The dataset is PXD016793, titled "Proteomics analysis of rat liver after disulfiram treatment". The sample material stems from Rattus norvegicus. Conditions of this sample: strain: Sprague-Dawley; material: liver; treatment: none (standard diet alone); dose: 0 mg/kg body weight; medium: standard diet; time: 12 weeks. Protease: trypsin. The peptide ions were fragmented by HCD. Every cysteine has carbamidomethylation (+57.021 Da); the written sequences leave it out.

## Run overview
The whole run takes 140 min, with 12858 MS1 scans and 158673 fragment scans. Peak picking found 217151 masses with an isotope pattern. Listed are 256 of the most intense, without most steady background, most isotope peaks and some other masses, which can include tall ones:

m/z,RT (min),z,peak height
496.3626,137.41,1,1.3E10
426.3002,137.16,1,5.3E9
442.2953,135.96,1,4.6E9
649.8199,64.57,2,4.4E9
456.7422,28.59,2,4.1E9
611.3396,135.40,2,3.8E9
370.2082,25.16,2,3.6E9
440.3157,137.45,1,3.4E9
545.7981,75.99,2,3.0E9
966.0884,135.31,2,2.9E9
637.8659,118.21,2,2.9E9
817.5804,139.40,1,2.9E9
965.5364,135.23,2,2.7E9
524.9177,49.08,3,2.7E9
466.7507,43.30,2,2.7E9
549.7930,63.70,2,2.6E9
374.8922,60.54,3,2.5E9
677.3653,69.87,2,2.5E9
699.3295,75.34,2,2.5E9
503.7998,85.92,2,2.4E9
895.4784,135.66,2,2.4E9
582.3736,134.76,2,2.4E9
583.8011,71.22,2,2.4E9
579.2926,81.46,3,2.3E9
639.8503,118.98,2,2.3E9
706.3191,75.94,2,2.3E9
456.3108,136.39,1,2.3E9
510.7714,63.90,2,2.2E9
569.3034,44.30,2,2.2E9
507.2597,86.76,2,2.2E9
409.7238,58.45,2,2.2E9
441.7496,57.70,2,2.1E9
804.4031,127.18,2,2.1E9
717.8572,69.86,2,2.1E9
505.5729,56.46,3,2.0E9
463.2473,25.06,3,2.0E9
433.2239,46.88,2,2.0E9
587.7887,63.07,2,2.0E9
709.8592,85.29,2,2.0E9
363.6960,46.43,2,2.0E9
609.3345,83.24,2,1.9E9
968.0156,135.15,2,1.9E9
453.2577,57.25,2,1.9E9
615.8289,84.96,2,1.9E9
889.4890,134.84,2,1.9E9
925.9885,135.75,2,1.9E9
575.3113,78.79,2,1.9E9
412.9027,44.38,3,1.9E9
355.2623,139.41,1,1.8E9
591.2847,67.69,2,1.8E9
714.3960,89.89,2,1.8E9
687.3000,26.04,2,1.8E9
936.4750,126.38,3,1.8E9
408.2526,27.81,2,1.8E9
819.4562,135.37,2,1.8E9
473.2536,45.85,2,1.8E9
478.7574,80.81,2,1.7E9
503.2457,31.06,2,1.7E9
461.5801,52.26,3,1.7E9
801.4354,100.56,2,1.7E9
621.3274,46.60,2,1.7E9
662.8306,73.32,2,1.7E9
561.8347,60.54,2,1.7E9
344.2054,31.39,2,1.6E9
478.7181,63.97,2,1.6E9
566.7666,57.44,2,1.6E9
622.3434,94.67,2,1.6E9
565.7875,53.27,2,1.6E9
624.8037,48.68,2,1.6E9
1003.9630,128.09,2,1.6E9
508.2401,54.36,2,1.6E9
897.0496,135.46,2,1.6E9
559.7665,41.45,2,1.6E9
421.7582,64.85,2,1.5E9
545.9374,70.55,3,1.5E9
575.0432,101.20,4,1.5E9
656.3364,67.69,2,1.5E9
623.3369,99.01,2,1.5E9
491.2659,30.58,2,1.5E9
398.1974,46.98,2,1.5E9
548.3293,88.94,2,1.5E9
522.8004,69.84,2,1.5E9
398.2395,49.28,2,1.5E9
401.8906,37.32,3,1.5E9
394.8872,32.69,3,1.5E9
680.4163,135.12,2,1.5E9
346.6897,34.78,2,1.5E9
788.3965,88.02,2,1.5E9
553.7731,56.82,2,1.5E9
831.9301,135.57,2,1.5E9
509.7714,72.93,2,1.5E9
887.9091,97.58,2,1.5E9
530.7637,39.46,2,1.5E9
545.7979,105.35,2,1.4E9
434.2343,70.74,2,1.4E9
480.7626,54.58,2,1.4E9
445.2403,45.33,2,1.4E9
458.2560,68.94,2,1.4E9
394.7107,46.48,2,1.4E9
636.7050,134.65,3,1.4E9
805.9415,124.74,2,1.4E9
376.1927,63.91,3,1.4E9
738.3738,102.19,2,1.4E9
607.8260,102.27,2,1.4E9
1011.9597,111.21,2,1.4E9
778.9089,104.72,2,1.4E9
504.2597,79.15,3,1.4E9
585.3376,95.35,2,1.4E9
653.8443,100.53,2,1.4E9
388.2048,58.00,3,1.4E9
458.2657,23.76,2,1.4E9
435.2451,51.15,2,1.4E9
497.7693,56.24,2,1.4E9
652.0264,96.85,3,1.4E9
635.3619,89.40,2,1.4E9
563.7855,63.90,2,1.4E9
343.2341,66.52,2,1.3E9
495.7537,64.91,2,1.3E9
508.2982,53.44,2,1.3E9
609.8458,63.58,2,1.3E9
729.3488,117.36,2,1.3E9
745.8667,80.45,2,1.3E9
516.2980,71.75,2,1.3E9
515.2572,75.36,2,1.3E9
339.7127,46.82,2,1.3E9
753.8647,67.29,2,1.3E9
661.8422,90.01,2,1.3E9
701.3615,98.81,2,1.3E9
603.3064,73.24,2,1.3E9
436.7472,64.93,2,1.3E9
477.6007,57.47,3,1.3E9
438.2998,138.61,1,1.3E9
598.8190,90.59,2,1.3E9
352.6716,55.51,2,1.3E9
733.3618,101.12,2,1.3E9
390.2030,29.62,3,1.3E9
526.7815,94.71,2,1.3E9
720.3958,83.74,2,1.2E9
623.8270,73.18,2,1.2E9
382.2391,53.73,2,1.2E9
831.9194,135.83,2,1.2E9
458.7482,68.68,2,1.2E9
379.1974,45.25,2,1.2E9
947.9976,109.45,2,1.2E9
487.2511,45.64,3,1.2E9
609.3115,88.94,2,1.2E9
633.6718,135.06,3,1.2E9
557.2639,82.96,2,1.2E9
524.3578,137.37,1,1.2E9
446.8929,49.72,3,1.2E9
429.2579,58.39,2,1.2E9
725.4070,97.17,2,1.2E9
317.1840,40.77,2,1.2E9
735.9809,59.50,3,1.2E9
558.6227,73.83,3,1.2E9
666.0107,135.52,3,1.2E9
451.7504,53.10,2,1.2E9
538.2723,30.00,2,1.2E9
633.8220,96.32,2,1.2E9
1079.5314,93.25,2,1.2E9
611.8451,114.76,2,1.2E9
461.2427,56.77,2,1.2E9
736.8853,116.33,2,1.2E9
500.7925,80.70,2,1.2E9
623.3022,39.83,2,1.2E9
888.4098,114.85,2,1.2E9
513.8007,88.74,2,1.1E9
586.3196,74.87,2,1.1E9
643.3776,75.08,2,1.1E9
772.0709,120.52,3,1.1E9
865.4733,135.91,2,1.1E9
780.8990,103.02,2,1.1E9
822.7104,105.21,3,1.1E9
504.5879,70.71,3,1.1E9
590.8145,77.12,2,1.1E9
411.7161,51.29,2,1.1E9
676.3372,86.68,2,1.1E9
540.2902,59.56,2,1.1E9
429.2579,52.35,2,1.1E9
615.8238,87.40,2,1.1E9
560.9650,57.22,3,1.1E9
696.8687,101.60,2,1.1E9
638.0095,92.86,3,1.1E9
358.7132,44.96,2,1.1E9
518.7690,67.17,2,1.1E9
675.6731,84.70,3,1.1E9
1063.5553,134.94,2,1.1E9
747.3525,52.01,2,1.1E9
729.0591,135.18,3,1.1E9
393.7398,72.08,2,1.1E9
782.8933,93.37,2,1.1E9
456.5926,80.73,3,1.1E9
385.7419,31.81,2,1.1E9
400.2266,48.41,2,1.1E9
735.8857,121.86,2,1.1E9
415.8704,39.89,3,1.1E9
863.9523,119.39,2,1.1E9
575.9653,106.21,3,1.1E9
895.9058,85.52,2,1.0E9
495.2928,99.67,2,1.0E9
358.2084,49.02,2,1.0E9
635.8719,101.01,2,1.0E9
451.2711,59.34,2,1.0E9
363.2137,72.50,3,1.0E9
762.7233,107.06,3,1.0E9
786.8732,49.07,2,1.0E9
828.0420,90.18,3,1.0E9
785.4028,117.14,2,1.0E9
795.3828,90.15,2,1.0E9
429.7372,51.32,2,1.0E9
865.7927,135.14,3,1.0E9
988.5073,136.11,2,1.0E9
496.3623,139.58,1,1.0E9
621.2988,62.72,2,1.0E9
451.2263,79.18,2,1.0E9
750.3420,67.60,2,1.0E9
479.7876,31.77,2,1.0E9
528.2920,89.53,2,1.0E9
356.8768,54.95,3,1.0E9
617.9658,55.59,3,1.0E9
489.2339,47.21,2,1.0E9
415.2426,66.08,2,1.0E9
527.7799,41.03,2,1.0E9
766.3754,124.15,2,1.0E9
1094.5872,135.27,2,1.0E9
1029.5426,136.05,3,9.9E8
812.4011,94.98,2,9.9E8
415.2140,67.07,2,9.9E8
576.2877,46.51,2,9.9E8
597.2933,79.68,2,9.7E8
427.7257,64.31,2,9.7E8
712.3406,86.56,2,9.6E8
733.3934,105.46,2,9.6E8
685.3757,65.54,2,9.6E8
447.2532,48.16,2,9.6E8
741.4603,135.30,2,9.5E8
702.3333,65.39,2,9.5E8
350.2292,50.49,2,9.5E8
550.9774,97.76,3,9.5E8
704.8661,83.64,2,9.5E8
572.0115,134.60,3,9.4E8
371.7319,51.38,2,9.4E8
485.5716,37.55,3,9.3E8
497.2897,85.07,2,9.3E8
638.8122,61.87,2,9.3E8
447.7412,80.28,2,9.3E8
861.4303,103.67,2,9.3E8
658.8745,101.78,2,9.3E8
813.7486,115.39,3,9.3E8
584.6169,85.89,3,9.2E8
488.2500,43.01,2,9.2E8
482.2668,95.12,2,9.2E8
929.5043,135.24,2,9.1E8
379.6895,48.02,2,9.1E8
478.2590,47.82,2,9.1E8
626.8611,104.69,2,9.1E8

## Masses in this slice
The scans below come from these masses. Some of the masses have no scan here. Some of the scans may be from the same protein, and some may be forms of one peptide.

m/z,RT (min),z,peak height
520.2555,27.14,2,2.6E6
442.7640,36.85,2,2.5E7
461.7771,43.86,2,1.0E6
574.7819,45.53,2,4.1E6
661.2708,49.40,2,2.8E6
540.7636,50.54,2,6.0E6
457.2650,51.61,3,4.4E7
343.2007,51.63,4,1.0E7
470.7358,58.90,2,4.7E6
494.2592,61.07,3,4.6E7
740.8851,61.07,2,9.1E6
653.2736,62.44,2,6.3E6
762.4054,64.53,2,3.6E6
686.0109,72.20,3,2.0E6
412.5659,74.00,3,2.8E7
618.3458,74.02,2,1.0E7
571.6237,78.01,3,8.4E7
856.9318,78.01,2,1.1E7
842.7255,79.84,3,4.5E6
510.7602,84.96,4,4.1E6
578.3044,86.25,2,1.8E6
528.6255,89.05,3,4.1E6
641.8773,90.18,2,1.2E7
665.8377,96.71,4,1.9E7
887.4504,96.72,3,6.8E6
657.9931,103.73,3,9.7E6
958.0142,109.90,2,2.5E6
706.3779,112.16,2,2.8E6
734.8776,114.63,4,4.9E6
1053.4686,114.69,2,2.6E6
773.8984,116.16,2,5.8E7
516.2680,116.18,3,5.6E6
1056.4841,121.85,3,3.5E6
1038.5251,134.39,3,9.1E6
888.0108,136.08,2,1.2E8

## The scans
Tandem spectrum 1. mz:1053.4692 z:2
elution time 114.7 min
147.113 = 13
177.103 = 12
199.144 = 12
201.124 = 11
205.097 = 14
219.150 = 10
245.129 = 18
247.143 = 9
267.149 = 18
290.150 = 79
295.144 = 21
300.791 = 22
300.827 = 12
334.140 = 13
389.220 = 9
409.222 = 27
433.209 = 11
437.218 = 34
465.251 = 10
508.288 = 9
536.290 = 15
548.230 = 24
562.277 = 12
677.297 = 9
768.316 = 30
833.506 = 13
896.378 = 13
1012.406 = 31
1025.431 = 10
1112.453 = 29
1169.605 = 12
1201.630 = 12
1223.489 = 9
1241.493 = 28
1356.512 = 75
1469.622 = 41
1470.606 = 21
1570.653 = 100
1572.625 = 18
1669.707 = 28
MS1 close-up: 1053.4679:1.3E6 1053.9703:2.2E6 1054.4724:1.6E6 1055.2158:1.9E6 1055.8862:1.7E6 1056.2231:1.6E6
Plausible peptides: {"AAFFVTLDESEQGYREED": "99%"}
From: Carnitine O-palmitoyltransferase 1, liver isoform (Cpt1a, P32198)
What each peak is: internal-VT at 201.124; internal-FV-CO at 219.150; internal-FV at 247.143; internal-FF-CO at 267.149; b3 at 290.150; internal-FF at 295.144; a4 at 409.222; b4 at 437.218; internal-AFFV at 465.251; b5 at 536.290; y4 at 548.230; y6 at 768.316; y7 at 896.378; y8 at 1025.431; y9 at 1112.453; y10-H2O at 1223.489; y10 at 1241.493; y11 at 1356.512; y12 at 1469.622; y13 at 1570.653; y14 at 1669.707

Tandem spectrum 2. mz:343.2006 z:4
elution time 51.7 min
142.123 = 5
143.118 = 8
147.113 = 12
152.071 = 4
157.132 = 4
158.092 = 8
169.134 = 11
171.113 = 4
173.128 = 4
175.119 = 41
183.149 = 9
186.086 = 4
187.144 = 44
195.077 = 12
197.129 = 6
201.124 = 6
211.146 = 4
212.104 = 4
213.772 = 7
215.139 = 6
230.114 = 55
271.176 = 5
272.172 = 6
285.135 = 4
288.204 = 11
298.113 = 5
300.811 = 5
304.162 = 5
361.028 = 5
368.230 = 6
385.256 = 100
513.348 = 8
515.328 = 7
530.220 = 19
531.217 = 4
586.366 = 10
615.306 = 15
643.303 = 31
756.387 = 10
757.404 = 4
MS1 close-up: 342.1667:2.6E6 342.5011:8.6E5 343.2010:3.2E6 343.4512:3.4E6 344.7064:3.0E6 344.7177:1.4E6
Plausible peptides: {"TLDREELKPIR": "99%"}
From: Carnitine O-palmitoyltransferase 1, liver isoform (Cpt1a, P32198)
What each peak is: y1-NH3 at 158.092; y1 at 175.119; internal-PI-CO at 183.149; a2 at 187.144; b2-H2O at 197.129; internal-PI at 211.146; b2 at 215.139; y2-NH3 at 271.176; y2 at 288.204; y3-NH3 at 368.230; y3 at 385.256; y4 at 513.348; internal-DREE at 530.220; b5 at 615.306

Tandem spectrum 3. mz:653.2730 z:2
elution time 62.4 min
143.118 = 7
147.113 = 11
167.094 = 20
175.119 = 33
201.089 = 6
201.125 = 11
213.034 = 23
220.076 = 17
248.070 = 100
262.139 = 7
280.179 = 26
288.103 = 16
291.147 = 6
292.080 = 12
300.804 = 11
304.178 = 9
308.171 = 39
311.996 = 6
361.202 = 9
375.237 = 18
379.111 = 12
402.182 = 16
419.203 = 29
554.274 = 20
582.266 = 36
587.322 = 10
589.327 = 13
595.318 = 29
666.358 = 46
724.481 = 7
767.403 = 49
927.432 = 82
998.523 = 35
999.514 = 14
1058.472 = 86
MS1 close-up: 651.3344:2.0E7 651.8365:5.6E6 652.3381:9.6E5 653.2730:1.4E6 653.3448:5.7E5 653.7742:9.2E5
Plausible peptides: {"SCMCTAGYSLR": "99%"}
From: Prolow-density lipoprotein receptor-related protein 1 (Lrp1, G3V928)
What each peak is: y1 at 175.119; internal-SL at 201.125; a2 at 220.076; b2 at 248.070; internal-CM at 292.080; y3 at 375.237; b3 at 379.111; y5 at 595.318; y6 at 666.358; y7 at 767.403; y8 at 927.432; y9 at 1058.472

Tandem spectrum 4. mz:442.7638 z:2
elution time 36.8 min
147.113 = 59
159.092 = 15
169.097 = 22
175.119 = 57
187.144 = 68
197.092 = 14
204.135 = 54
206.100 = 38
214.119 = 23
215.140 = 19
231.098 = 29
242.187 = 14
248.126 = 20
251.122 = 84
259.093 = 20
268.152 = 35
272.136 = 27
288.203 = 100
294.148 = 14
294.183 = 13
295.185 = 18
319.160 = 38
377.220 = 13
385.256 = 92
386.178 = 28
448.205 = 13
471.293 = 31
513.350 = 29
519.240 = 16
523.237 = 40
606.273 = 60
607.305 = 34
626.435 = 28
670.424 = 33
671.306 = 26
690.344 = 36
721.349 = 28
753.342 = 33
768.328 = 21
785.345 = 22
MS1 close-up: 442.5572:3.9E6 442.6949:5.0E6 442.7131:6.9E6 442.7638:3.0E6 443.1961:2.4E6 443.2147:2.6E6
Against scan 2, the neutral mass is about 485.26 Da lighter. Recurring here: that scan's y1, y2, y3 and y4.
Plausible peptides: {"EELKPIR": "95%"}
From: Carnitine O-palmitoyltransferase 1, liver isoform (Cpt1a, P32198)
What each peak is: y1 at 175.119; a2 at 231.098; b2 at 259.093; y2 at 288.203; y3 at 385.256; y4 at 513.350; y5 at 626.435

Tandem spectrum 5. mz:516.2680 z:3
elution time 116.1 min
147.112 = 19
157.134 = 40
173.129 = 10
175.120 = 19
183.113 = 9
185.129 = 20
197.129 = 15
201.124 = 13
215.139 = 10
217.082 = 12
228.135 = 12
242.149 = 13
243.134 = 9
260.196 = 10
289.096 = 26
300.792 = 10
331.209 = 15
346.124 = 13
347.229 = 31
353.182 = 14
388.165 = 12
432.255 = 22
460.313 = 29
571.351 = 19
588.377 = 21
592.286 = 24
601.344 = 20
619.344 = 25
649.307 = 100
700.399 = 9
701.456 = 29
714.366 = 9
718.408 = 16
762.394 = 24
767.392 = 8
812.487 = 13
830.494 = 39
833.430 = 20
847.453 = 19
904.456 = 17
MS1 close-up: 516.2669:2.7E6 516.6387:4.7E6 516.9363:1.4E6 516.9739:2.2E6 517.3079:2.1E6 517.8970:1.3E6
Plausible peptides: {"ALTDELAALGCTGVR": "99%"}
From: Estradiol 17-beta-dehydrogenase 11 (Hsd17b11, Q6AYS8)
What each peak is: a2 at 157.134; y1 at 175.120; b2 at 185.129; internal-ALG at 242.149; y3 at 331.209; internal-TDE at 346.124; y4 at 432.255; y5 at 592.286; y6 at 649.307; b7 at 714.366; y7 at 762.394; b8-H2O at 767.392; y8 at 833.430; y9 at 904.456
Probable co-eluting peptide: KFLETVELQISLK, charge 3, m/z 516.64; its peaks: y1 at 147.112; y2 at 260.196; y3 at 347.229; y4 at 460.313; b5 at 619.344; y6 at 701.456; b6 at 718.408; y7 at 830.494; b7 at 847.453

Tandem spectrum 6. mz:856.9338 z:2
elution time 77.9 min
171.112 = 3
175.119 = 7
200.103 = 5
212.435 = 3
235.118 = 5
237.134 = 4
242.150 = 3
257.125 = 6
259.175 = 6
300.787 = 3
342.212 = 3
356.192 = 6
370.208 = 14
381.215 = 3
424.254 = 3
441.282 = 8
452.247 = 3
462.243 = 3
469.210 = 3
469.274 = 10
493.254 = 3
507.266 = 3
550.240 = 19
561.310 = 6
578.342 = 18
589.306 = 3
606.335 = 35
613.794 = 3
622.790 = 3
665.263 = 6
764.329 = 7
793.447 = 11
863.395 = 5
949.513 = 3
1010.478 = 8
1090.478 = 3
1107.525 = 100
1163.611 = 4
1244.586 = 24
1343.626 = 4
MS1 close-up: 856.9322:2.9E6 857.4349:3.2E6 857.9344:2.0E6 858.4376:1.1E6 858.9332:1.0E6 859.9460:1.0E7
Plausible peptides: {"LGAQVHPFVVDCSQR": "99%"}
From: Estradiol 17-beta-dehydrogenase 11 (Hsd17b11, Q6AYS8)
What each peak is: b2 at 171.112; y1 at 175.119; internal-AQ at 200.103; internal-HP at 235.118; internal-VH at 237.134; b3 at 242.150; internal-GAQ at 257.125; a4 at 342.212; internal-GAQV at 356.192; b4 at 370.208; a5 at 441.282; b5-NH3 at 452.247; internal-QVHP at 462.243; b5 at 469.274; y4 at 550.240; a6 at 578.342; b6-NH3 at 589.306; b6 at 606.335; y10-H2O++ at 613.794; y10++ at 622.790; y5 at 665.263; y6 at 764.329; y7 at 863.395; b9 at 949.513; y8 at 1010.478; y9-NH3 at 1090.478; y9 at 1107.525; b11 at 1163.611; y10 at 1244.586; y11 at 1343.626

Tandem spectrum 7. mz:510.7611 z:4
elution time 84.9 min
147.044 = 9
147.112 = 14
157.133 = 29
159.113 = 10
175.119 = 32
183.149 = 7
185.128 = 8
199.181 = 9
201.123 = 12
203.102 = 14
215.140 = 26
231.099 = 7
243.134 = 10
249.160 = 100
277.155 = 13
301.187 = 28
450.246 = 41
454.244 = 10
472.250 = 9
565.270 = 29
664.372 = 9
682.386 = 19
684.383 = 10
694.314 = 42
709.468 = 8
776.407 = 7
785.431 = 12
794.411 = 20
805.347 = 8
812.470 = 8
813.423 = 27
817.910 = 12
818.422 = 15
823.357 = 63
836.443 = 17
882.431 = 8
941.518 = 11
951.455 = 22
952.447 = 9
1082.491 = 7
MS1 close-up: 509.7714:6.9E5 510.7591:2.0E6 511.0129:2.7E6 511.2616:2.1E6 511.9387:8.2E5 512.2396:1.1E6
Plausible peptides: {"YLESVRPLMKEEDFQR": "99%"}
From: Carnitine O-palmitoyltransferase 1, liver isoform (Cpt1a, P32198)
What each peak is: y1 at 175.119; internal-LE-CO at 215.140; internal-LE at 243.134; a2 at 249.160; b2 at 277.155; y3 at 450.246; internal-ESVR at 472.250; y4 at 565.270; y5 at 694.314; y6-H2O at 805.347; y13++ at 817.910; y6 at 823.357; y14++ at 882.431; b8-NH3 at 941.518; y7 at 951.455; y8 at 1082.491

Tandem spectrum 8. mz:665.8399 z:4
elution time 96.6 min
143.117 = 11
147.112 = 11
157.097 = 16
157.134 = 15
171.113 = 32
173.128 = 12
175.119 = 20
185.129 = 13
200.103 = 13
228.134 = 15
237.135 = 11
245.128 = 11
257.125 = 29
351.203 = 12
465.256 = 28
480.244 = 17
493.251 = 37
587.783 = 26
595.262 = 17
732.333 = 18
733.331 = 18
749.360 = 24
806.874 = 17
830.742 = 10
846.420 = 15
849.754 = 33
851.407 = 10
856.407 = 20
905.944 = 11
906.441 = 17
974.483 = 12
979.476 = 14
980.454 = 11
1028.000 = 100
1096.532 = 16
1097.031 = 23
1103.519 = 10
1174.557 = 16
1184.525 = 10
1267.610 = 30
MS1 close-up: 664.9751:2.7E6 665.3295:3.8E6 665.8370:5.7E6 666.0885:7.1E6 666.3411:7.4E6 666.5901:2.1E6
Against scan 6, the neutral mass is about 947.48 Da heavier. The peaks in common include scan 6's b2 and y1. Shifted by that mass, divided by the ion's charge: that scan's y10++ to 1096.532 (y18++ here).
Plausible peptides: {"LGAQVHPFVVDCSQREEIYSAVR": "90%"}
From: Estradiol 17-beta-dehydrogenase 11 (Hsd17b11, Q6AYS8)
What each peak is: a2 at 143.117; b2 at 171.113; y1 at 175.119; internal-GAQ at 257.125; y12++ at 749.360; y13++ at 806.874; y21+++ at 830.742; y22+++ at 849.754; y14++ at 856.407; y15++ at 905.944; y15++ iso1 at 906.441; y16++ at 979.476; y17++ at 1028.000; y18++ at 1096.532; y18++ iso1 at 1097.031

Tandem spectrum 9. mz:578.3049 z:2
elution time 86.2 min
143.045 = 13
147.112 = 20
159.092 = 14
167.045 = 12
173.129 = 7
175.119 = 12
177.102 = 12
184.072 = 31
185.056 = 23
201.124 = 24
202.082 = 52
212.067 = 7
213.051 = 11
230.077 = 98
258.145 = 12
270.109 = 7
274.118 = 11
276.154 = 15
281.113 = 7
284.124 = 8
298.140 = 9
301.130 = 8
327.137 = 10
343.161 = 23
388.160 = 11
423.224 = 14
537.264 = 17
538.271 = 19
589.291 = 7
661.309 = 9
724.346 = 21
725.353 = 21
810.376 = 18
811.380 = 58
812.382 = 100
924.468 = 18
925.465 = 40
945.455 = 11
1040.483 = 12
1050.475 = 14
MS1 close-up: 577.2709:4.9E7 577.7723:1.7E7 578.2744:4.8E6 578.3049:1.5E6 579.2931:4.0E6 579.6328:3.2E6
Plausible peptides: {"LPGDLAGDLER": "90%"}
From: StAR-related lipid transfer protein 3 (Stard3, A0A9K3Y7H2)
What each peak is: y1 at 175.119; y5 at 589.291; y9 at 945.455
Probable co-eluting peptide: NDISWNFEK, charge 2, m/z 576.77; its peaks: y1 at 147.112; b2 at 230.077; y2 at 276.154; b3 at 343.161; y3 at 423.224; y4 at 537.264; y6 at 810.376

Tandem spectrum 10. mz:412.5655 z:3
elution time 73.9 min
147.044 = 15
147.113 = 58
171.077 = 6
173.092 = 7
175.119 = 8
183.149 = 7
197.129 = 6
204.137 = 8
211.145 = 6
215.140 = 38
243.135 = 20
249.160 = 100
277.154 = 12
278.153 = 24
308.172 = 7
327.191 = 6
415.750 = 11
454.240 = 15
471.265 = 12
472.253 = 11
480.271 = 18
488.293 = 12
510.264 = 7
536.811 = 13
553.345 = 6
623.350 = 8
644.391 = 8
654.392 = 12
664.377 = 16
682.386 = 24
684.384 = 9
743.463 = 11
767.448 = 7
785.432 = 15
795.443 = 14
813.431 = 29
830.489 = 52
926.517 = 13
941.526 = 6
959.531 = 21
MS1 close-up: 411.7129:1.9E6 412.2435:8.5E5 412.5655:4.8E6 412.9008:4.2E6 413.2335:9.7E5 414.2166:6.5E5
Against scan 7, the neutral mass is about 804.34 Da lighter. The peaks in common include scan 7's b2. Shifted by that mass, divided by the ion's charge: scan 7's y7 to 147.113 (y1 here), y8 to 278.153 (y2 here), y13++ to 415.750 (y7++ here), y14++ to 480.271 (y8++ here).
Plausible peptides: {"YLESVRPLMK": "99%"}
From: Carnitine O-palmitoyltransferase 1, liver isoform (Cpt1a, P32198)
What each peak is: y1 at 147.113; internal-PL-CO at 183.149; internal-PL at 211.145; internal-LE-CO at 215.140; internal-LE at 243.135; a2 at 249.160; b2 at 277.154; y2 at 278.153; y7++ at 415.750; y4-NH3 at 471.265; internal-ESVR at 472.253; y8++ at 480.271; y4 at 488.293; y9++ at 536.811; y5 at 644.391; y6 at 743.463; y7 at 830.489; y8 at 959.531

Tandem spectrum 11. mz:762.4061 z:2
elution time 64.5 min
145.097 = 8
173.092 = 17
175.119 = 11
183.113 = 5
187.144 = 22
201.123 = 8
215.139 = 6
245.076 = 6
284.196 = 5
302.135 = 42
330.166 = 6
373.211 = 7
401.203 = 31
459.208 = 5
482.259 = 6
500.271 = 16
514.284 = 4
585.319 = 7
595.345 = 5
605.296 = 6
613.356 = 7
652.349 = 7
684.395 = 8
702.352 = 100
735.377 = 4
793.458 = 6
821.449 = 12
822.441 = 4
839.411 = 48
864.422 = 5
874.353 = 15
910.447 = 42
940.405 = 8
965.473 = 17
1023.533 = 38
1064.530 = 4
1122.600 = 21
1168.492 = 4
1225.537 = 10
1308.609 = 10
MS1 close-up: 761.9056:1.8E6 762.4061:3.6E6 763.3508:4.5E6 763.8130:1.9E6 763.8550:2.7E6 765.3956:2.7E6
Plausible peptides: no confident match

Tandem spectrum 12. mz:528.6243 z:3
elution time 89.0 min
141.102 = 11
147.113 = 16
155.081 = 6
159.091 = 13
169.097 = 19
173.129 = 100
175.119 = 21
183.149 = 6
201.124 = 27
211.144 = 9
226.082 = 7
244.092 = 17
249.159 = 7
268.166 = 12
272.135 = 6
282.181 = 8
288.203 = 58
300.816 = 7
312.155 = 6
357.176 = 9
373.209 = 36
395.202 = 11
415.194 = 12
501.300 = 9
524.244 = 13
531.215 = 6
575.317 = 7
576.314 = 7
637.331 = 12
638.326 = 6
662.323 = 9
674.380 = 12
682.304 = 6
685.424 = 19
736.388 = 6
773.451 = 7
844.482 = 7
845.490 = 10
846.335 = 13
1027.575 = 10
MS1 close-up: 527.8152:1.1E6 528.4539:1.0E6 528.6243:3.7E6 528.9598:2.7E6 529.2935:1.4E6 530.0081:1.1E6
Plausible peptides: {"SIQDIENVALKPEK": "90%"}
From: Calcitonin gene-related peptide type 1 receptor (Calcrl, Q63118)
What each peak is: y1 at 147.113; a2 at 173.129; b2 at 201.124; b3-NH3 at 312.155; internal-IQD at 357.176; y3 at 373.209; y4 at 501.300; y6 at 685.424; y9 at 1027.575
Probable co-eluting peptide: RDDGSWEVIEGYR, charge 3, m/z 527.91; its peaks: y1 at 175.119; b2 at 272.135; y3 at 395.202; y4 at 524.244; b5 at 531.215; y5 at 637.331; b7 at 846.335

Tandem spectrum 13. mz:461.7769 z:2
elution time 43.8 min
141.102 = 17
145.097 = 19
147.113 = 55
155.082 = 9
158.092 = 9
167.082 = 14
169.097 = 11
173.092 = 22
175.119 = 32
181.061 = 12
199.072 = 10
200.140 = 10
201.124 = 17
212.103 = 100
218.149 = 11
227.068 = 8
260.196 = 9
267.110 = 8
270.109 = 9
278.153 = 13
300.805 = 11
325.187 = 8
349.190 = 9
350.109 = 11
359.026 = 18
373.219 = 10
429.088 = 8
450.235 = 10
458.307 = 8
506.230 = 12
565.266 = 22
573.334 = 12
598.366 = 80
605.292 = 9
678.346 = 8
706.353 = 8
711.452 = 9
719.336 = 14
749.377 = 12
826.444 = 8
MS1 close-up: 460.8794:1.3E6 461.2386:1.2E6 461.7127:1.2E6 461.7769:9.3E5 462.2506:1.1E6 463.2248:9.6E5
Plausible peptides: {"PNIPKPTR": "90%"}
From: Carnitine O-palmitoyltransferase 1, liver isoform (Cpt1a, P32198)
What each peak is: y1-NH3 at 158.092; y1 at 175.119; b2 at 212.103; b3 at 325.187; y3 at 373.219; y5 at 598.366; y6 at 711.452

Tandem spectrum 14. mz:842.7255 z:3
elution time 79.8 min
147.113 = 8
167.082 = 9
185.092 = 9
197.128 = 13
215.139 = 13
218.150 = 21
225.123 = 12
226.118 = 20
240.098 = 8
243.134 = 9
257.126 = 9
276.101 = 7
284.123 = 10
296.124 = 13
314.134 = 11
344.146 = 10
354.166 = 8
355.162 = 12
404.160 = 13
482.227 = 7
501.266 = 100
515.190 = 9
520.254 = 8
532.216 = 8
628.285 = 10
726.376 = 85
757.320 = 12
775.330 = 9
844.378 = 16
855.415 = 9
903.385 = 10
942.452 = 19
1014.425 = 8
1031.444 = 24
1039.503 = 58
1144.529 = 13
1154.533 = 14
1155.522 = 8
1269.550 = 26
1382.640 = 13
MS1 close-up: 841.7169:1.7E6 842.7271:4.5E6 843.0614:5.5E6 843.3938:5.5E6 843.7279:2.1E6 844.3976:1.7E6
Plausible peptides: {"ELEQQM(+15.99)QQILDDPSEPQPGEAK": "99%"}
From: Carnitine O-palmitoyltransferase 1, liver isoform (Cpt1a, P32198)
What each peak is: y1 at 147.113; internal-PS-H2O at 167.082; internal-PS at 185.092; a2 at 215.139; y2 at 218.150; b2-H2O at 225.123; internal-PQ at 226.118; b2 at 243.134; internal-QQ at 257.126; internal-QM(+15.99) at 276.101; internal-PGE at 284.123; internal-PSE-H2O at 296.124; internal-PSE at 314.134; internal-LDD at 344.146; b3-H2O at 354.166; internal-EPQ at 355.162; internal-QQM(+15.99) at 404.160; b4-H2O at 482.227; y5 at 501.266; y10++ at 520.254; internal-QQM(+15.99)Q at 532.216; y7 at 726.376; b6-H2O at 757.320; b6 at 775.330; y8 at 855.415; b7 at 903.385; y9 at 942.452; b8-NH3 at 1014.425; b8 at 1031.444; y10 at 1039.503; b9 at 1144.529; y11 at 1154.533; y12 at 1269.550; y13 at 1382.640

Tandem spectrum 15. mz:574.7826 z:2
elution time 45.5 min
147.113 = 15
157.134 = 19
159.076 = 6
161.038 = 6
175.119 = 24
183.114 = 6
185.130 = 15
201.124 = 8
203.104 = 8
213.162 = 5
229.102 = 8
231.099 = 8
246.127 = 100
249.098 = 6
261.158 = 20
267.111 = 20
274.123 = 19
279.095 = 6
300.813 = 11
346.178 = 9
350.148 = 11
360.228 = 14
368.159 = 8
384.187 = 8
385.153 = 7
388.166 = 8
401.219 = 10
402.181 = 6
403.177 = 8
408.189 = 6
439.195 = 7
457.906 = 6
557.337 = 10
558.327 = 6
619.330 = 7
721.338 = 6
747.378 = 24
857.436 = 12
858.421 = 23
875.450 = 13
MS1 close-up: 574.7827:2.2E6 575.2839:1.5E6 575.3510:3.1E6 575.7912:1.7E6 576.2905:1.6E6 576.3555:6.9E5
Plausible peptides: {"CLQGACVVNK": "99%"}
From: Prolow-density lipoprotein receptor-related protein 1 (Lrp1, G3V928)
What each peak is: y1 at 147.113; a2 at 246.127; y2 at 261.158; b2 at 274.123; y3 at 360.228; b3-NH3 at 385.153; internal-GACV at 388.166; b3 at 402.181; y5 at 619.330; y7 at 747.378; y8-NH3 at 858.421; y8 at 875.450

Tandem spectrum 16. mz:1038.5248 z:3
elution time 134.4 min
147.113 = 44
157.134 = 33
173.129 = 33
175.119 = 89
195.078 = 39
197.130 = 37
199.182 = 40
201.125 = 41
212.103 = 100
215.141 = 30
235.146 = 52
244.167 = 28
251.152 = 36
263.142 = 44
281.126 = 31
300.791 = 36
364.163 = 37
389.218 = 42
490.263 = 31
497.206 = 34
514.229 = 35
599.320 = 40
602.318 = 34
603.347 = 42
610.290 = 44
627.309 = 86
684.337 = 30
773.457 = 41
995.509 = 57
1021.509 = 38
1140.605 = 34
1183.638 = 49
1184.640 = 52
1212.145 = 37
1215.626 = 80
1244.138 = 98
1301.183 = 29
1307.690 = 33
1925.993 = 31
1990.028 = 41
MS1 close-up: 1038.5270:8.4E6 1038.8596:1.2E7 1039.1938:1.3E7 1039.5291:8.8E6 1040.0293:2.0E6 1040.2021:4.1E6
Plausible peptides: {"NPSTNLGPTLEPEEVVEHLM(+15.99)HGILTNQK": "90%"}
From: Estradiol 17-beta-dehydrogenase 11 (Hsd17b11, Q6AYS8)
What each peak is: y1 at 147.113; b2-NH3 at 195.078; internal-TL-H2O at 197.130; b2 at 212.103; internal-TL at 215.141; internal-HL at 251.152; b3-H2O at 281.126; y3 at 389.218; y4 at 490.263; b5-NH3 at 497.206; b5 at 514.229; a6 at 599.320; y5 at 603.347; b6-NH3 at 610.290; b6 at 627.309; b7 at 684.337; y7 at 773.457; b10 at 995.509; y21++ at 1215.626; y22++ at 1244.138; y11 at 1307.690; y17 at 1990.028

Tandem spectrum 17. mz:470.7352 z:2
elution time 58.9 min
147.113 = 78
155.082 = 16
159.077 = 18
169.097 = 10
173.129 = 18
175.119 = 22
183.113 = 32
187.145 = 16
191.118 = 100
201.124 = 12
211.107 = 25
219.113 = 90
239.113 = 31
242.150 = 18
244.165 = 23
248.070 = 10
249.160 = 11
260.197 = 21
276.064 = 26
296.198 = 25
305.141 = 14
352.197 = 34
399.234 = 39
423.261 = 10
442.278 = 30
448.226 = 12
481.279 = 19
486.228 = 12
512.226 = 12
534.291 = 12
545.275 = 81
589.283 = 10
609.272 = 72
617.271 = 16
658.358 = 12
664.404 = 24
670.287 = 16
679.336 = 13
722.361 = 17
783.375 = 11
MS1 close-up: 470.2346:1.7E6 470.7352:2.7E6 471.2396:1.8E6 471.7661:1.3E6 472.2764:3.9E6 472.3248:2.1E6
Plausible peptides: {"AFLPAM(+15.99)M(+15.99)K": "98%"}
From: Estradiol 17-beta-dehydrogenase 11 (Hsd17b11, Q6AYS8)
What each peak is: y1 at 147.113; a2 at 191.118; b2 at 219.113; y5++ at 305.141; y4-CH4SO at 448.226; y4 at 512.226; y5-CH4SO at 545.275; y5 at 609.272; y6-CH4SO at 658.358; y6 at 722.361

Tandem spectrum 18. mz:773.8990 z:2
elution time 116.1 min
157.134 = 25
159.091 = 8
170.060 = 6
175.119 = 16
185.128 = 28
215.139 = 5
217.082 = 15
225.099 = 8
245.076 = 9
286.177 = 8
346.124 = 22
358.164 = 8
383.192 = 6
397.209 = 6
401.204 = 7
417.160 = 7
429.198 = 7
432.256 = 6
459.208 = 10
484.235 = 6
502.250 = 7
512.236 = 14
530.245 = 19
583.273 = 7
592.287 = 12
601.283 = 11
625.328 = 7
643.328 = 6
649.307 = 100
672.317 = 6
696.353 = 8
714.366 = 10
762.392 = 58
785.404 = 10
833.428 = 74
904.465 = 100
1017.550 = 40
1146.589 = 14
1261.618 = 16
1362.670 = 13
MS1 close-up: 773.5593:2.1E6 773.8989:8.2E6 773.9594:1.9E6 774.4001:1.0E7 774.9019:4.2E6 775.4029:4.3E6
Same neutral mass as scan 5, at another charge and at about the same time. Recurring here: that scan's b7, y1, y4, y5, y6, y7, y8 and y9.
Plausible peptides: {"ALTDELAALGCTGVR": "99%"}
From: Estradiol 17-beta-dehydrogenase 11 (Hsd17b11, Q6AYS8)
What each peak is: a2 at 157.134; y1 at 175.119; b2 at 185.128; internal-LT at 215.139; internal-TD at 217.082; internal-DE at 245.076; b3 at 286.177; internal-TDE at 346.124; b4-H2O at 383.192; b4 at 401.204; internal-DELA at 429.198; y4 at 432.256; internal-LTDE at 459.208; a5 at 502.250; b5-H2O at 512.236; b5 at 530.245; y5 at 592.287; b6 at 643.328; y6 at 649.307; b7-H2O at 696.353; b7 at 714.366; y7 at 762.392; b8 at 785.404; y8 at 833.428; y9 at 904.465; y10 at 1017.550; y11 at 1146.589; y12 at 1261.618; y13 at 1362.670

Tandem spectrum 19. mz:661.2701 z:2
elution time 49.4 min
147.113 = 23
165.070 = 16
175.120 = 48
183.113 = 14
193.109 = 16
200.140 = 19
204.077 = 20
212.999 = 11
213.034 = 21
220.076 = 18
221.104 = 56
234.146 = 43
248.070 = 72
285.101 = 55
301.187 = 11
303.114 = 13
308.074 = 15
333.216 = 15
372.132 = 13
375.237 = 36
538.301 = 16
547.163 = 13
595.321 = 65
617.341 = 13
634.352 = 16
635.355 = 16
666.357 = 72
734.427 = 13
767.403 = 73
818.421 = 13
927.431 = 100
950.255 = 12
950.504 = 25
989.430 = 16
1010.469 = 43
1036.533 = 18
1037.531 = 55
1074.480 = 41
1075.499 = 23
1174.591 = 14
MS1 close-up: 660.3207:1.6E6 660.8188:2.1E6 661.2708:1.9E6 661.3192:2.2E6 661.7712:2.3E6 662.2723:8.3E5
Relative to scan 3, the neutral mass is about 15.99 Da heavier. The peaks in common include that scan's b2, y1, y3, y5, y6, y7 and y8. Shifted by that mass: that scan's y9 to 1074.480.
Plausible peptides: {"SCM(+15.99)CTAGYSLR": "99%"}
From: Prolow-density lipoprotein receptor-related protein 1 (Lrp1, G3V928)
What each peak is: y1 at 175.120; a2 at 220.076; b2 at 248.070; internal-CM(+15.99) at 308.074; y3 at 375.237; y4 at 538.301; y5 at 595.321; y6 at 666.357; y7 at 767.403; y8 at 927.431; y9-CH4SO at 1010.469; y9 at 1074.480

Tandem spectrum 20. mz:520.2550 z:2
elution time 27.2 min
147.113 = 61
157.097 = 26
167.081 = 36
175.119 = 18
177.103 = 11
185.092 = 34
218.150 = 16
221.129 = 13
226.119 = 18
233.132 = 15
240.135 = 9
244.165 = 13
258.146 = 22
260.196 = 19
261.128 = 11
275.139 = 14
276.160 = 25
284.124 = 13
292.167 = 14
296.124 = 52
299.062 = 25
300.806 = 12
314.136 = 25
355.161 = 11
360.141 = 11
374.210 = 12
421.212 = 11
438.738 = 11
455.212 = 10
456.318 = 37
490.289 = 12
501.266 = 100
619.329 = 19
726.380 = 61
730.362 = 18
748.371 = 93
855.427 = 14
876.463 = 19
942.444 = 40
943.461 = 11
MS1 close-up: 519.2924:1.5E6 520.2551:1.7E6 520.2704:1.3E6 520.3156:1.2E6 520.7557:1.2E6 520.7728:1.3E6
Against scan 14, this peptide measures about 1486.66 Da lighter. Shared peaks include scan 14's y1, y2, y5, y7, y8 and y9.
Plausible peptides: {"PSEPQPGEAK": "99%"}
From: Carnitine O-palmitoyltransferase 1, liver isoform (Cpt1a, P32198)
What each peak is: y1 at 147.113; a2 at 157.097; b2-H2O at 167.081; b2 at 185.092; y2 at 218.150; internal-PQ at 226.119; internal-PGE at 284.124; b3-H2O at 296.124; b3 at 314.136; internal-EPQ at 355.161; y5 at 501.266; y7 at 726.380; y8 at 855.427; y9 at 942.444

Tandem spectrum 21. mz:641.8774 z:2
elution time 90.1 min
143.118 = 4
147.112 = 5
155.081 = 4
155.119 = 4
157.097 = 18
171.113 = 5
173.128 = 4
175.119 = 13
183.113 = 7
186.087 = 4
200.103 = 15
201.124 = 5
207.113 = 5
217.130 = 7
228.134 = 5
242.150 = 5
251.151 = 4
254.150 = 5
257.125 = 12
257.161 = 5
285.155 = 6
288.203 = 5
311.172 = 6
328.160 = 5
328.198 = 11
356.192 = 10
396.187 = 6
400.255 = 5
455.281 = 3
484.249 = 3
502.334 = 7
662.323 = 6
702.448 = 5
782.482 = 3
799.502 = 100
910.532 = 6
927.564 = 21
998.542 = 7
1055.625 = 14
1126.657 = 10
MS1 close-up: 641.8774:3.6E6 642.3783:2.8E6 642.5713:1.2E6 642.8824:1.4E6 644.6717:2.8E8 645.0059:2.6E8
Plausible peptides: {"GVAGAQPTVTLLR": "99%"}
From: Prolow-density lipoprotein receptor-related protein 1 (Lrp1, G3V928)
What each peak is: internal-VA-CO at 143.118; b2 at 157.097; internal-VA at 171.113; internal-TV-CO at 173.128; y1 at 175.119; internal-TV-H2O at 183.113; internal-AQ at 200.103; internal-TV at 201.124; b3 at 228.134; internal-GAQ at 257.125; a4 at 257.161; b4 at 285.155; y2 at 288.203; internal-AGAQ at 328.160; a5 at 328.198; b5 at 356.192; y7++ at 400.255; y8-H2O++ at 455.281; b6 at 484.249; y4 at 502.334; y6 at 702.448; y7-NH3 at 782.482; y7 at 799.502; y8-NH3 at 910.532; y8 at 927.564; y10 at 1055.625; y11 at 1126.657

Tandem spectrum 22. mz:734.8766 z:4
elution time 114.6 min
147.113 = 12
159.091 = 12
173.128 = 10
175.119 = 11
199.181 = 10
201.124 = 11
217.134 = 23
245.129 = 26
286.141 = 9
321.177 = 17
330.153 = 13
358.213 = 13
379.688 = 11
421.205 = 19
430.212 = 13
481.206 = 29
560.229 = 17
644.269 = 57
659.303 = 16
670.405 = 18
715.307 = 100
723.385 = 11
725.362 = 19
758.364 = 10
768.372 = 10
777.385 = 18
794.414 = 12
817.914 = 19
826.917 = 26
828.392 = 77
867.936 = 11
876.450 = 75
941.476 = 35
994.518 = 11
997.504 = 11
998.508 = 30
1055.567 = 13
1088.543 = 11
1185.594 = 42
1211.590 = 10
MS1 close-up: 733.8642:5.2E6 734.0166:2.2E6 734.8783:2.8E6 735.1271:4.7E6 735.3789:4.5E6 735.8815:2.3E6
Plausible peptides: {"NNHGHVVTVASAAGHTVVPFLLAYCSSK": "99%"}
From: Estradiol 17-beta-dehydrogenase 11 (Hsd17b11, Q6AYS8)
What each peak is: y1 at 147.113; internal-VT-CO at 173.128; internal-VT at 201.124; internal-PF-CO at 217.134; internal-PF at 245.129; y3 at 321.177; b6++ at 330.153; internal-PFL at 358.213; b7++ at 379.688; b8-H2O++ at 421.205; b8++ at 430.212; y4 at 481.206; b5 at 560.229; y5 at 644.269; b6 at 659.303; y6 at 715.307; b7 at 758.364; b16-H2O++ at 768.372; b16++ at 777.385; b17-H2O++ at 817.914; b17++ at 826.917; y7 at 828.392; b18-NH3++ at 867.936; b18++ at 876.450; y8 at 941.476; b20++ at 998.508; y9 at 1088.543; y10 at 1185.594

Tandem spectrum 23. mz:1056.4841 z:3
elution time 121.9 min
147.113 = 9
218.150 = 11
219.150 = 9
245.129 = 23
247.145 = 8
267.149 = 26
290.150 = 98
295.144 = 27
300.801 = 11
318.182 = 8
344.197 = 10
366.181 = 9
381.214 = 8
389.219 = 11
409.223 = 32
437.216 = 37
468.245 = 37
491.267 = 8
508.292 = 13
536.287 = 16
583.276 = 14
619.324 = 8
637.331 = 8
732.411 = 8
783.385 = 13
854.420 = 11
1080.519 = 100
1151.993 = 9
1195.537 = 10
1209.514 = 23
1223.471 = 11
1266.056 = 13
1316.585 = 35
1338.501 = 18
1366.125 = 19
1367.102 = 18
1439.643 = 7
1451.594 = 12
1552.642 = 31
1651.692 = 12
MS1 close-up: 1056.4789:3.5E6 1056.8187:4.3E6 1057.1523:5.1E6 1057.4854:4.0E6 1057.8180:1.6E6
Against scan 1, this peptide measures about 1061.51 Da heavier. Recurring here: scan 1's b3, b4 and b5.
Plausible peptides: {"AAFFVTLDESEQGYREEDPEASIDSYAK": "99%"}
From: Carnitine O-palmitoyltransferase 1, liver isoform (Cpt1a, P32198)
What each peak is: y1 at 147.113; y2 at 218.150; internal-FV-CO at 219.150; internal-FV at 247.145; internal-FF-CO at 267.149; b3 at 290.150; internal-FF at 295.144; internal-AFF at 366.181; y3 at 381.214; a4 at 409.223; b4 at 437.216; y4 at 468.245; a5 at 508.292; b5 at 536.287; y5 at 583.276; b6-H2O at 619.324; b6 at 637.331; b7-H2O at 732.411; y7 at 783.385; y8 at 854.420; y10 at 1080.519; y20++ at 1151.993; y11 at 1195.537; y21++ at 1209.514; y22++ at 1266.056; y23++ at 1316.585; y24++ at 1366.125; y25++ at 1439.643

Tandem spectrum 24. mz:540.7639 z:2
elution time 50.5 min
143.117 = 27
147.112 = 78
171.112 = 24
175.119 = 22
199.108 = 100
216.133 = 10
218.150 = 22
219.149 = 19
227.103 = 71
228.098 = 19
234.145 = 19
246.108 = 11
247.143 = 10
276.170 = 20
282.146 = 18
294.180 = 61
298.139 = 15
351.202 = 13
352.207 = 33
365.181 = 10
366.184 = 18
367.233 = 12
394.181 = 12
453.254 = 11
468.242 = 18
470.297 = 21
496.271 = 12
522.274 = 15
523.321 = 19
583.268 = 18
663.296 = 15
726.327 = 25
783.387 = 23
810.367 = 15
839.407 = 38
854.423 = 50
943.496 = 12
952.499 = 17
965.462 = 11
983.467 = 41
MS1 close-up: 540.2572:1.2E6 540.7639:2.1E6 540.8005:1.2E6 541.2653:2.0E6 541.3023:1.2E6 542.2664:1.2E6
Relative to scan 23, this peptide measures about 2086.92 Da lighter. Shared peaks include that scan's y1, y2, y4, y5, y7 and y8.
Plausible peptides: {"PEASIDSYAK": "99%"}
From: Carnitine O-palmitoyltransferase 1, liver isoform (Cpt1a, P32198)
What each peak is: y1 at 147.112; a2 at 199.108; y2 at 218.150; b2 at 227.103; b3 at 298.139; y4 at 468.242; y5 at 583.268; y7 at 783.387; y8 at 854.423; y9-H2O at 965.462; y9 at 983.467

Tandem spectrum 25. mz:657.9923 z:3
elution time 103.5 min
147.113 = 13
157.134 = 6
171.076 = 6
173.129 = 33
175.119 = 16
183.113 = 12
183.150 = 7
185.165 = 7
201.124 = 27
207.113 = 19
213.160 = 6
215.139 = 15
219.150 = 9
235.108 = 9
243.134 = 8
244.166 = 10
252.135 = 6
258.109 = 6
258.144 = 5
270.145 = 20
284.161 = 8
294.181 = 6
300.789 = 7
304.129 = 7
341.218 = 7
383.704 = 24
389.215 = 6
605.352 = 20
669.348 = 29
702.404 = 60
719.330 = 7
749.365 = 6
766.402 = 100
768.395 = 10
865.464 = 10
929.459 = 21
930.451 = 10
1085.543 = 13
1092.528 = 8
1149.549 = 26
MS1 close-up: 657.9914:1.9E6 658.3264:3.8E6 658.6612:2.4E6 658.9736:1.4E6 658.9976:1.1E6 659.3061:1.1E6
Plausible peptides: {"LSSFSTSLGYYPPIM(+15.99)HR": "90%"}
From: NADH-ubiquinone oxidoreductase chain 5 (Mt-nd5, P11661)
What each peak is: a2 at 173.129; y1 at 175.119; b2-H2O at 183.113; b2 at 201.124; internal-SF-CO at 207.113; internal-SF at 235.108; internal-SLG at 258.144; b3-H2O at 270.145; y6++ at 383.704; y5-CH4SO at 605.352; y5 at 669.348; y6-CH4SO at 702.404; y6 at 766.402; y7-CH4SO at 865.464; y7 at 929.459; y8 at 1092.528; y9 at 1149.549

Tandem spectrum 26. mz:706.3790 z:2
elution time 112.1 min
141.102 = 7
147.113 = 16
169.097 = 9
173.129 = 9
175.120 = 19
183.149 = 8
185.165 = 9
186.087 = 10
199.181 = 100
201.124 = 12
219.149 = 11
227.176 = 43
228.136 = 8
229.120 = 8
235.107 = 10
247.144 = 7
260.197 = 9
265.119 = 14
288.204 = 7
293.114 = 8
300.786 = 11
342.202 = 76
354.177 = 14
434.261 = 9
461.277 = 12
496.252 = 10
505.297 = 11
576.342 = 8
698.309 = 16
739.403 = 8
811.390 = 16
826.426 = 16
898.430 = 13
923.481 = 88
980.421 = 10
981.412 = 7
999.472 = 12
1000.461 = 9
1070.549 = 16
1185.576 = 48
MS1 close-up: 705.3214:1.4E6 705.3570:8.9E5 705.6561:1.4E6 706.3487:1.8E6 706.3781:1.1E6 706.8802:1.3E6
Plausible peptides: {"LIDFPSYAASSIK": "99%"}
From: a variant or close relative of NADH-ubiquinone oxidoreductase chain 5 (Mt-nd5, P11661)
What each peak is: y1 at 147.113; internal-SI-CO at 173.129; a2 at 199.181; internal-SI at 201.124; b2 at 227.176; internal-ID at 229.120; internal-YA at 235.107; y2 at 260.197; b3 at 342.202; y4 at 434.261; y5 at 505.297; y6 at 576.342; y7 at 739.403; y8 at 826.426; y9 at 923.481; y10 at 1070.549; y11 at 1185.576

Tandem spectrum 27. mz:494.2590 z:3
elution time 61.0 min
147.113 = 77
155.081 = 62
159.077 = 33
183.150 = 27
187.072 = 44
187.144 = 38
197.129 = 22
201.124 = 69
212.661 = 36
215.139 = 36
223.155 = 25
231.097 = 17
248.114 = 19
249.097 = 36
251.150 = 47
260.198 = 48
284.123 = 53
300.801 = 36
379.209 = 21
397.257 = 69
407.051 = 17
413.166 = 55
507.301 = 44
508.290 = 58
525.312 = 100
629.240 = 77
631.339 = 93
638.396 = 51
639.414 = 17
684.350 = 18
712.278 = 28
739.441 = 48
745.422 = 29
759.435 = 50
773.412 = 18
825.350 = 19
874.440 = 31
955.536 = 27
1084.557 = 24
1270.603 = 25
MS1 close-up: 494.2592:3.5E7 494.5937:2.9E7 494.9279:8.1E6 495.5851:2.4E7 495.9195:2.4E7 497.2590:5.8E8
Plausible peptides: {"IPGEETDTIQHIK": "99%"}
From: Carnitine O-palmitoyltransferase 1, liver isoform (Cpt1a, P32198)
What each peak is: y1 at 147.113; a2 at 183.150; y2 at 260.198; internal-PGE at 284.123; internal-IQH at 379.209; y3 at 397.257; internal-PGEE at 413.166; y4-H2O at 507.301; y4-NH3 at 508.290; y4 at 525.312; internal-PGEETD at 629.240; y5 at 638.396; y12++ at 684.350; y6 at 739.441; b8-H2O at 825.350; y8 at 955.536; y9 at 1084.557; y11 at 1270.603

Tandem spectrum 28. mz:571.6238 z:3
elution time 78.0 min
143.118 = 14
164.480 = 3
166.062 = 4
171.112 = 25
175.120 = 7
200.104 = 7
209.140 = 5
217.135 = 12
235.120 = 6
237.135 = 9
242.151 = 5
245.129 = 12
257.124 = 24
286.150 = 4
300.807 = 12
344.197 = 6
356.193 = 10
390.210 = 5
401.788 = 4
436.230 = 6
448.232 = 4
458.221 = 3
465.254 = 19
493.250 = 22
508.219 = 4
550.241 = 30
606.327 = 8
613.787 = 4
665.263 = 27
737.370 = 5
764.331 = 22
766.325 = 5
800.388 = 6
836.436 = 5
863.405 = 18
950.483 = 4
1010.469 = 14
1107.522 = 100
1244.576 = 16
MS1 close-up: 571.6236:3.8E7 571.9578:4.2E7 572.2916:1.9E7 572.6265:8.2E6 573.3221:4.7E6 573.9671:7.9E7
Same neutral mass as scan 6, at another charge and at about the same time. The peaks in common include scan 6's y1, y4, y5, y6, y7, y8, y9 and y10.
Plausible peptides: {"LGAQVHPFVVDCSQR": "99%"}
From: Estradiol 17-beta-dehydrogenase 11 (Hsd17b11, Q6AYS8)
What each peak is: a2 at 143.118; b2 at 171.112; y1 at 175.120; internal-AQ at 200.104; internal-VH-CO at 209.140; internal-HP at 235.120; internal-VH at 237.135; b3 at 242.151; internal-PF at 245.129; internal-GAQ at 257.124; y2-NH3 at 286.150; internal-PFV at 344.197; internal-GAQV at 356.193; y3 at 390.210; internal-AQVH at 436.230; y4 at 550.241; b6 at 606.327; y10-H2O++ at 613.787; y5 at 665.263; y6 at 764.331; y14++ at 800.388; y7 at 863.405; y8 at 1010.469; y9 at 1107.522; y10 at 1244.576

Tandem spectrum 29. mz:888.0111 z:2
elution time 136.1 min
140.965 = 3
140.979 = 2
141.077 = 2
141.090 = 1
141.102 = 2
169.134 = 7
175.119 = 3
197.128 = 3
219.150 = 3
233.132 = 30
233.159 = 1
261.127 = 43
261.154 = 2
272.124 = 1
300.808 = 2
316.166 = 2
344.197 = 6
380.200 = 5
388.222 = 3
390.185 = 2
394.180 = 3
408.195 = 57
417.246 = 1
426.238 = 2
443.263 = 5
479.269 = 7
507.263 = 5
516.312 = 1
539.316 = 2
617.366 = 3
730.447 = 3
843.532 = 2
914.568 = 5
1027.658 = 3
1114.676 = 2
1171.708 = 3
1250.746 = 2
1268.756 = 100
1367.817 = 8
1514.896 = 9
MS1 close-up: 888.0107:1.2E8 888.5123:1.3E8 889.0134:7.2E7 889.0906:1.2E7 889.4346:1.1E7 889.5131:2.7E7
Plausible peptides: {"M(+15.99)IFVPGSIALLTVLER": "99%"}
From: Estradiol 17-beta-dehydrogenase 11 (Hsd17b11, Q6AYS8)
What each peak is: y1 at 175.119; b2-CH4SO at 197.128; a2 at 233.132; b2 at 261.127; b3-CH4SO at 344.197; a3 at 380.200; b3-H2O at 390.185; b3 at 408.195; y3 at 417.246; internal-PGSIA at 426.238; b4-CH4SO at 443.263; a4 at 479.269; b4 at 507.263; y4 at 516.312; internal-PGSIAL at 539.316; y5 at 617.366; y6 at 730.447; y7 at 843.532; y8 at 914.568; y9 at 1027.658; y10 at 1114.676; y11 at 1171.708; y12-H2O at 1250.746; y12 at 1268.756; y13 at 1367.817; y14 at 1514.896

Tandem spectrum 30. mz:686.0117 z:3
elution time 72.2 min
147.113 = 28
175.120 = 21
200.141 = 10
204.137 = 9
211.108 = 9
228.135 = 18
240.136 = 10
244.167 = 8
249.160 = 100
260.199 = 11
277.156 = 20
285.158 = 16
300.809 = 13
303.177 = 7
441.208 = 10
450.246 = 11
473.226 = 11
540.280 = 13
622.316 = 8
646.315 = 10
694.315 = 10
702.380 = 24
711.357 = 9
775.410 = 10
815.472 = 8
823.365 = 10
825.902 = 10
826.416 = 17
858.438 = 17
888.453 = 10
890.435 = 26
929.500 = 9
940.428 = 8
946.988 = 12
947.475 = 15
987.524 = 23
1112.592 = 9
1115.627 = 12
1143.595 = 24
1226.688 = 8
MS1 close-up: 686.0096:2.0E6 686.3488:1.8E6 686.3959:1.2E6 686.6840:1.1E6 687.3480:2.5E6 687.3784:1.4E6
Compared with scan 7, this peptide measures about 16.00 Da heavier. The peaks in common include scan 7's b2, y1, y3, y5 and y6. Moved by the same mass, divided by the ion's charge: that scan's y13++ to 825.902, y14++ to 890.435.
Plausible peptides: {"YLESVRPLM(+15.99)KEEDFQR": "99%"}
From: Carnitine O-palmitoyltransferase 1, liver isoform (Cpt1a, P32198)
What each peak is: y1 at 175.120; a2 at 249.160; b2 at 277.156; y2 at 303.177; y3 at 450.246; y10-NH3++ at 646.315; y5 at 694.315; y6 at 823.365; y13++ at 825.902; y14-CH4SO++ at 858.438; y14++ at 890.435; y15++ at 946.988

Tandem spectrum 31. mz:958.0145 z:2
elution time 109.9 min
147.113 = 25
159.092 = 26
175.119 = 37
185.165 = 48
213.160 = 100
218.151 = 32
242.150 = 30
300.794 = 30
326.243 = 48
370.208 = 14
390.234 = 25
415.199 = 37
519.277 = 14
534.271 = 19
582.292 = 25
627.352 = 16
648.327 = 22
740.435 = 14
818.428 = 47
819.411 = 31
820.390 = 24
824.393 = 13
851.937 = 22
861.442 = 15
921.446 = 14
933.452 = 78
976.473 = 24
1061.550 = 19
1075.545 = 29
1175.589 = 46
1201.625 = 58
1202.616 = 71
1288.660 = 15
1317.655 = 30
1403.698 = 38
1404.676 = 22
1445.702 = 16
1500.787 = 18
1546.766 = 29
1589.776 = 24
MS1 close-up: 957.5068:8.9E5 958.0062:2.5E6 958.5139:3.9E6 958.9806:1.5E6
Plausible peptides: {"LVLWDINKN(+0.98)GIEETAAK": "95%"}
From: Estradiol 17-beta-dehydrogenase 11 (Hsd17b11, Q6AYS8)
What each peak is: y1 at 147.113; imm. W at 159.092; a2 at 185.165; b2 at 213.160; y2 at 218.151; b3 at 326.243; y4 at 390.234; internal-LWD at 415.199; y5 at 519.277; b5 at 627.352; y6 at 648.327; b6 at 740.435; y8 at 818.428; y15++ at 851.937; y9 at 933.452; y10 at 1061.550; y11 at 1175.589; y12 at 1288.660; y13 at 1403.698; y14 at 1589.776

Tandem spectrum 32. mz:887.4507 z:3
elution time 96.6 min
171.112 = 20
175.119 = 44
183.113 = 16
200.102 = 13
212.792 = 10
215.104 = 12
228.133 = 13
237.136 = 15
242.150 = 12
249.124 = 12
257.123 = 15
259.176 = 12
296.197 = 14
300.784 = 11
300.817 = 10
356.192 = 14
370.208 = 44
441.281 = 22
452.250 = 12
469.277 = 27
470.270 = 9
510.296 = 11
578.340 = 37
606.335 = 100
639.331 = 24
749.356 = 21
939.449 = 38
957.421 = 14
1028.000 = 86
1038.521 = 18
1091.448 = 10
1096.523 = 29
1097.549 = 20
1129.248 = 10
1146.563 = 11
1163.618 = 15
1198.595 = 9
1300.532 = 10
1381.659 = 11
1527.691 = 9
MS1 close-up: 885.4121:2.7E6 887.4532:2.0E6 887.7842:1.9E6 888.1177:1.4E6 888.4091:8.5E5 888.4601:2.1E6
The same neutral mass as scan 8, at another charge and at about the same time. Recurring here: scan 8's b2, y1, y12++, y17++ and y18++.
Plausible peptides: {"LGAQVHPFVVDCSQREEIYSAVR": "90%"}
From: Estradiol 17-beta-dehydrogenase 11 (Hsd17b11, Q6AYS8)
What each peak is: b2 at 171.112; y1 at 175.119; internal-AQ at 200.102; internal-VD at 215.104; internal-QV at 228.133; internal-VH at 237.136; b3 at 242.150; internal-GAQ at 257.123; internal-GAQV at 356.192; b4 at 370.208; a5 at 441.281; b5-NH3 at 452.250; b5 at 469.277; a6 at 578.340; b6 at 606.335; y12++ at 749.356; y17++ at 1028.000; y18++ at 1096.523; b11 at 1163.618

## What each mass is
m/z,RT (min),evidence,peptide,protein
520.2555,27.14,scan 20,PSEPQPGEAK,Cpt1a
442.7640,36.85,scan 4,EELKPIR,Cpt1a
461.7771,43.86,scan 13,PNIPKPTR,Cpt1a
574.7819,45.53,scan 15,CLQGACVVNK,Lrp1
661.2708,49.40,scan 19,SCM(+15.99)CTAGYSLR,Lrp1
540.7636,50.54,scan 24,PEASIDSYAK,Cpt1a
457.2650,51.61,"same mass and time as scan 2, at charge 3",TLDREELKPIR,Cpt1a
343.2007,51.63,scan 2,TLDREELKPIR,Cpt1a
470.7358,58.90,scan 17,AFLPAM(+15.99)M(+15.99)K,Hsd17b11
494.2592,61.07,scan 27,IPGEETDTIQHIK,Cpt1a
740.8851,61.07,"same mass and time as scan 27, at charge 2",IPGEETDTIQHIK,Cpt1a
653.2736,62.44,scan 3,SCMCTAGYSLR,Lrp1
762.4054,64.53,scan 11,no label,-
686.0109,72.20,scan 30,YLESVRPLM(+15.99)KEEDFQR,Cpt1a
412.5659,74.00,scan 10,YLESVRPLMK,Cpt1a
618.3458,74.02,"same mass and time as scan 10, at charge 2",YLESVRPLMK,Cpt1a
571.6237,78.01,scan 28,LGAQVHPFVVDCSQR,Hsd17b11
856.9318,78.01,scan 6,LGAQVHPFVVDCSQR,Hsd17b11
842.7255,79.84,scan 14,ELEQQM(+15.99)QQILDDPSEPQPGEAK,Cpt1a
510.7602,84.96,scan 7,YLESVRPLMKEEDFQR,Cpt1a
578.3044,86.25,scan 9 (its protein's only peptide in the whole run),LPGDLAGDLER,Stard3 (rests on one peptide)
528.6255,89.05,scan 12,SIQDIENVALKPEK,Calcrl
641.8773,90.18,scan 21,GVAGAQPTVTLLR,Lrp1
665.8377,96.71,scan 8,LGAQVHPFVVDCSQREEIYSAVR,Hsd17b11
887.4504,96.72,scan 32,LGAQVHPFVVDCSQREEIYSAVR,Hsd17b11
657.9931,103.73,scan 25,LSSFSTSLGYYPPIM(+15.99)HR,Mt-nd5
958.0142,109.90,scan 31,LVLWDINKN(+0.98)GIEETAAK,Hsd17b11
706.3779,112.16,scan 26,LIDFPSYAASSIK,a variant or close relative of Mt-nd5
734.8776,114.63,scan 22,NNHGHVVTVASAAGHTVVPFLLAYCSSK,Hsd17b11
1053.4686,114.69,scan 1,AAFFVTLDESEQGYREED,Cpt1a
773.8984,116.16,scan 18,ALTDELAALGCTGVR,Hsd17b11
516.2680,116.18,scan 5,ALTDELAALGCTGVR,Hsd17b11
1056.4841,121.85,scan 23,AAFFVTLDESEQGYREEDPEASIDSYAK,Cpt1a
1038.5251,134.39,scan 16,NPSTNLGPTLEPEEVVEHLM(+15.99)HGILTNQK,Hsd17b11
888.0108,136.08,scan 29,M(+15.99)IFVPGSIALLTVLER,Hsd17b11

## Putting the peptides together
- Scans 1, 2, 4, 7, 10, 13, 14, 20, 23, 24, 27 and 30: 11 peptides of Carnitine O-palmitoyltransferase 1, liver isoform (Cpt1a, P32198). These scans cover residues 186-201, 285-295, 317-329, 358-379, 414-441 and 510-517 of its 773 residues.
- Scans 3, 15, 19 and 21: 3 peptides of Prolow-density lipoprotein receptor-related protein 1 (Lrp1, G3V928). These scans cover residues 772-784, 1871-1881 and 4348-4357 of its 4545 residues.
- Scans 5, 6, 8, 16, 17, 18, 22, 28, 29, 31 and 32: 8 peptides of Estradiol 17-beta-dehydrogenase 11 (Hsd17b11, Q6AYS8). These scans cover residues 63-79, 83-105, 154-189, 198-212 and 228-271 of its 298 residues.
- Scans 25 and 26: 2 peptides of NADH-ubiquinone oxidoreductase chain 5 (Mt-nd5, P11661) or of its close relatives.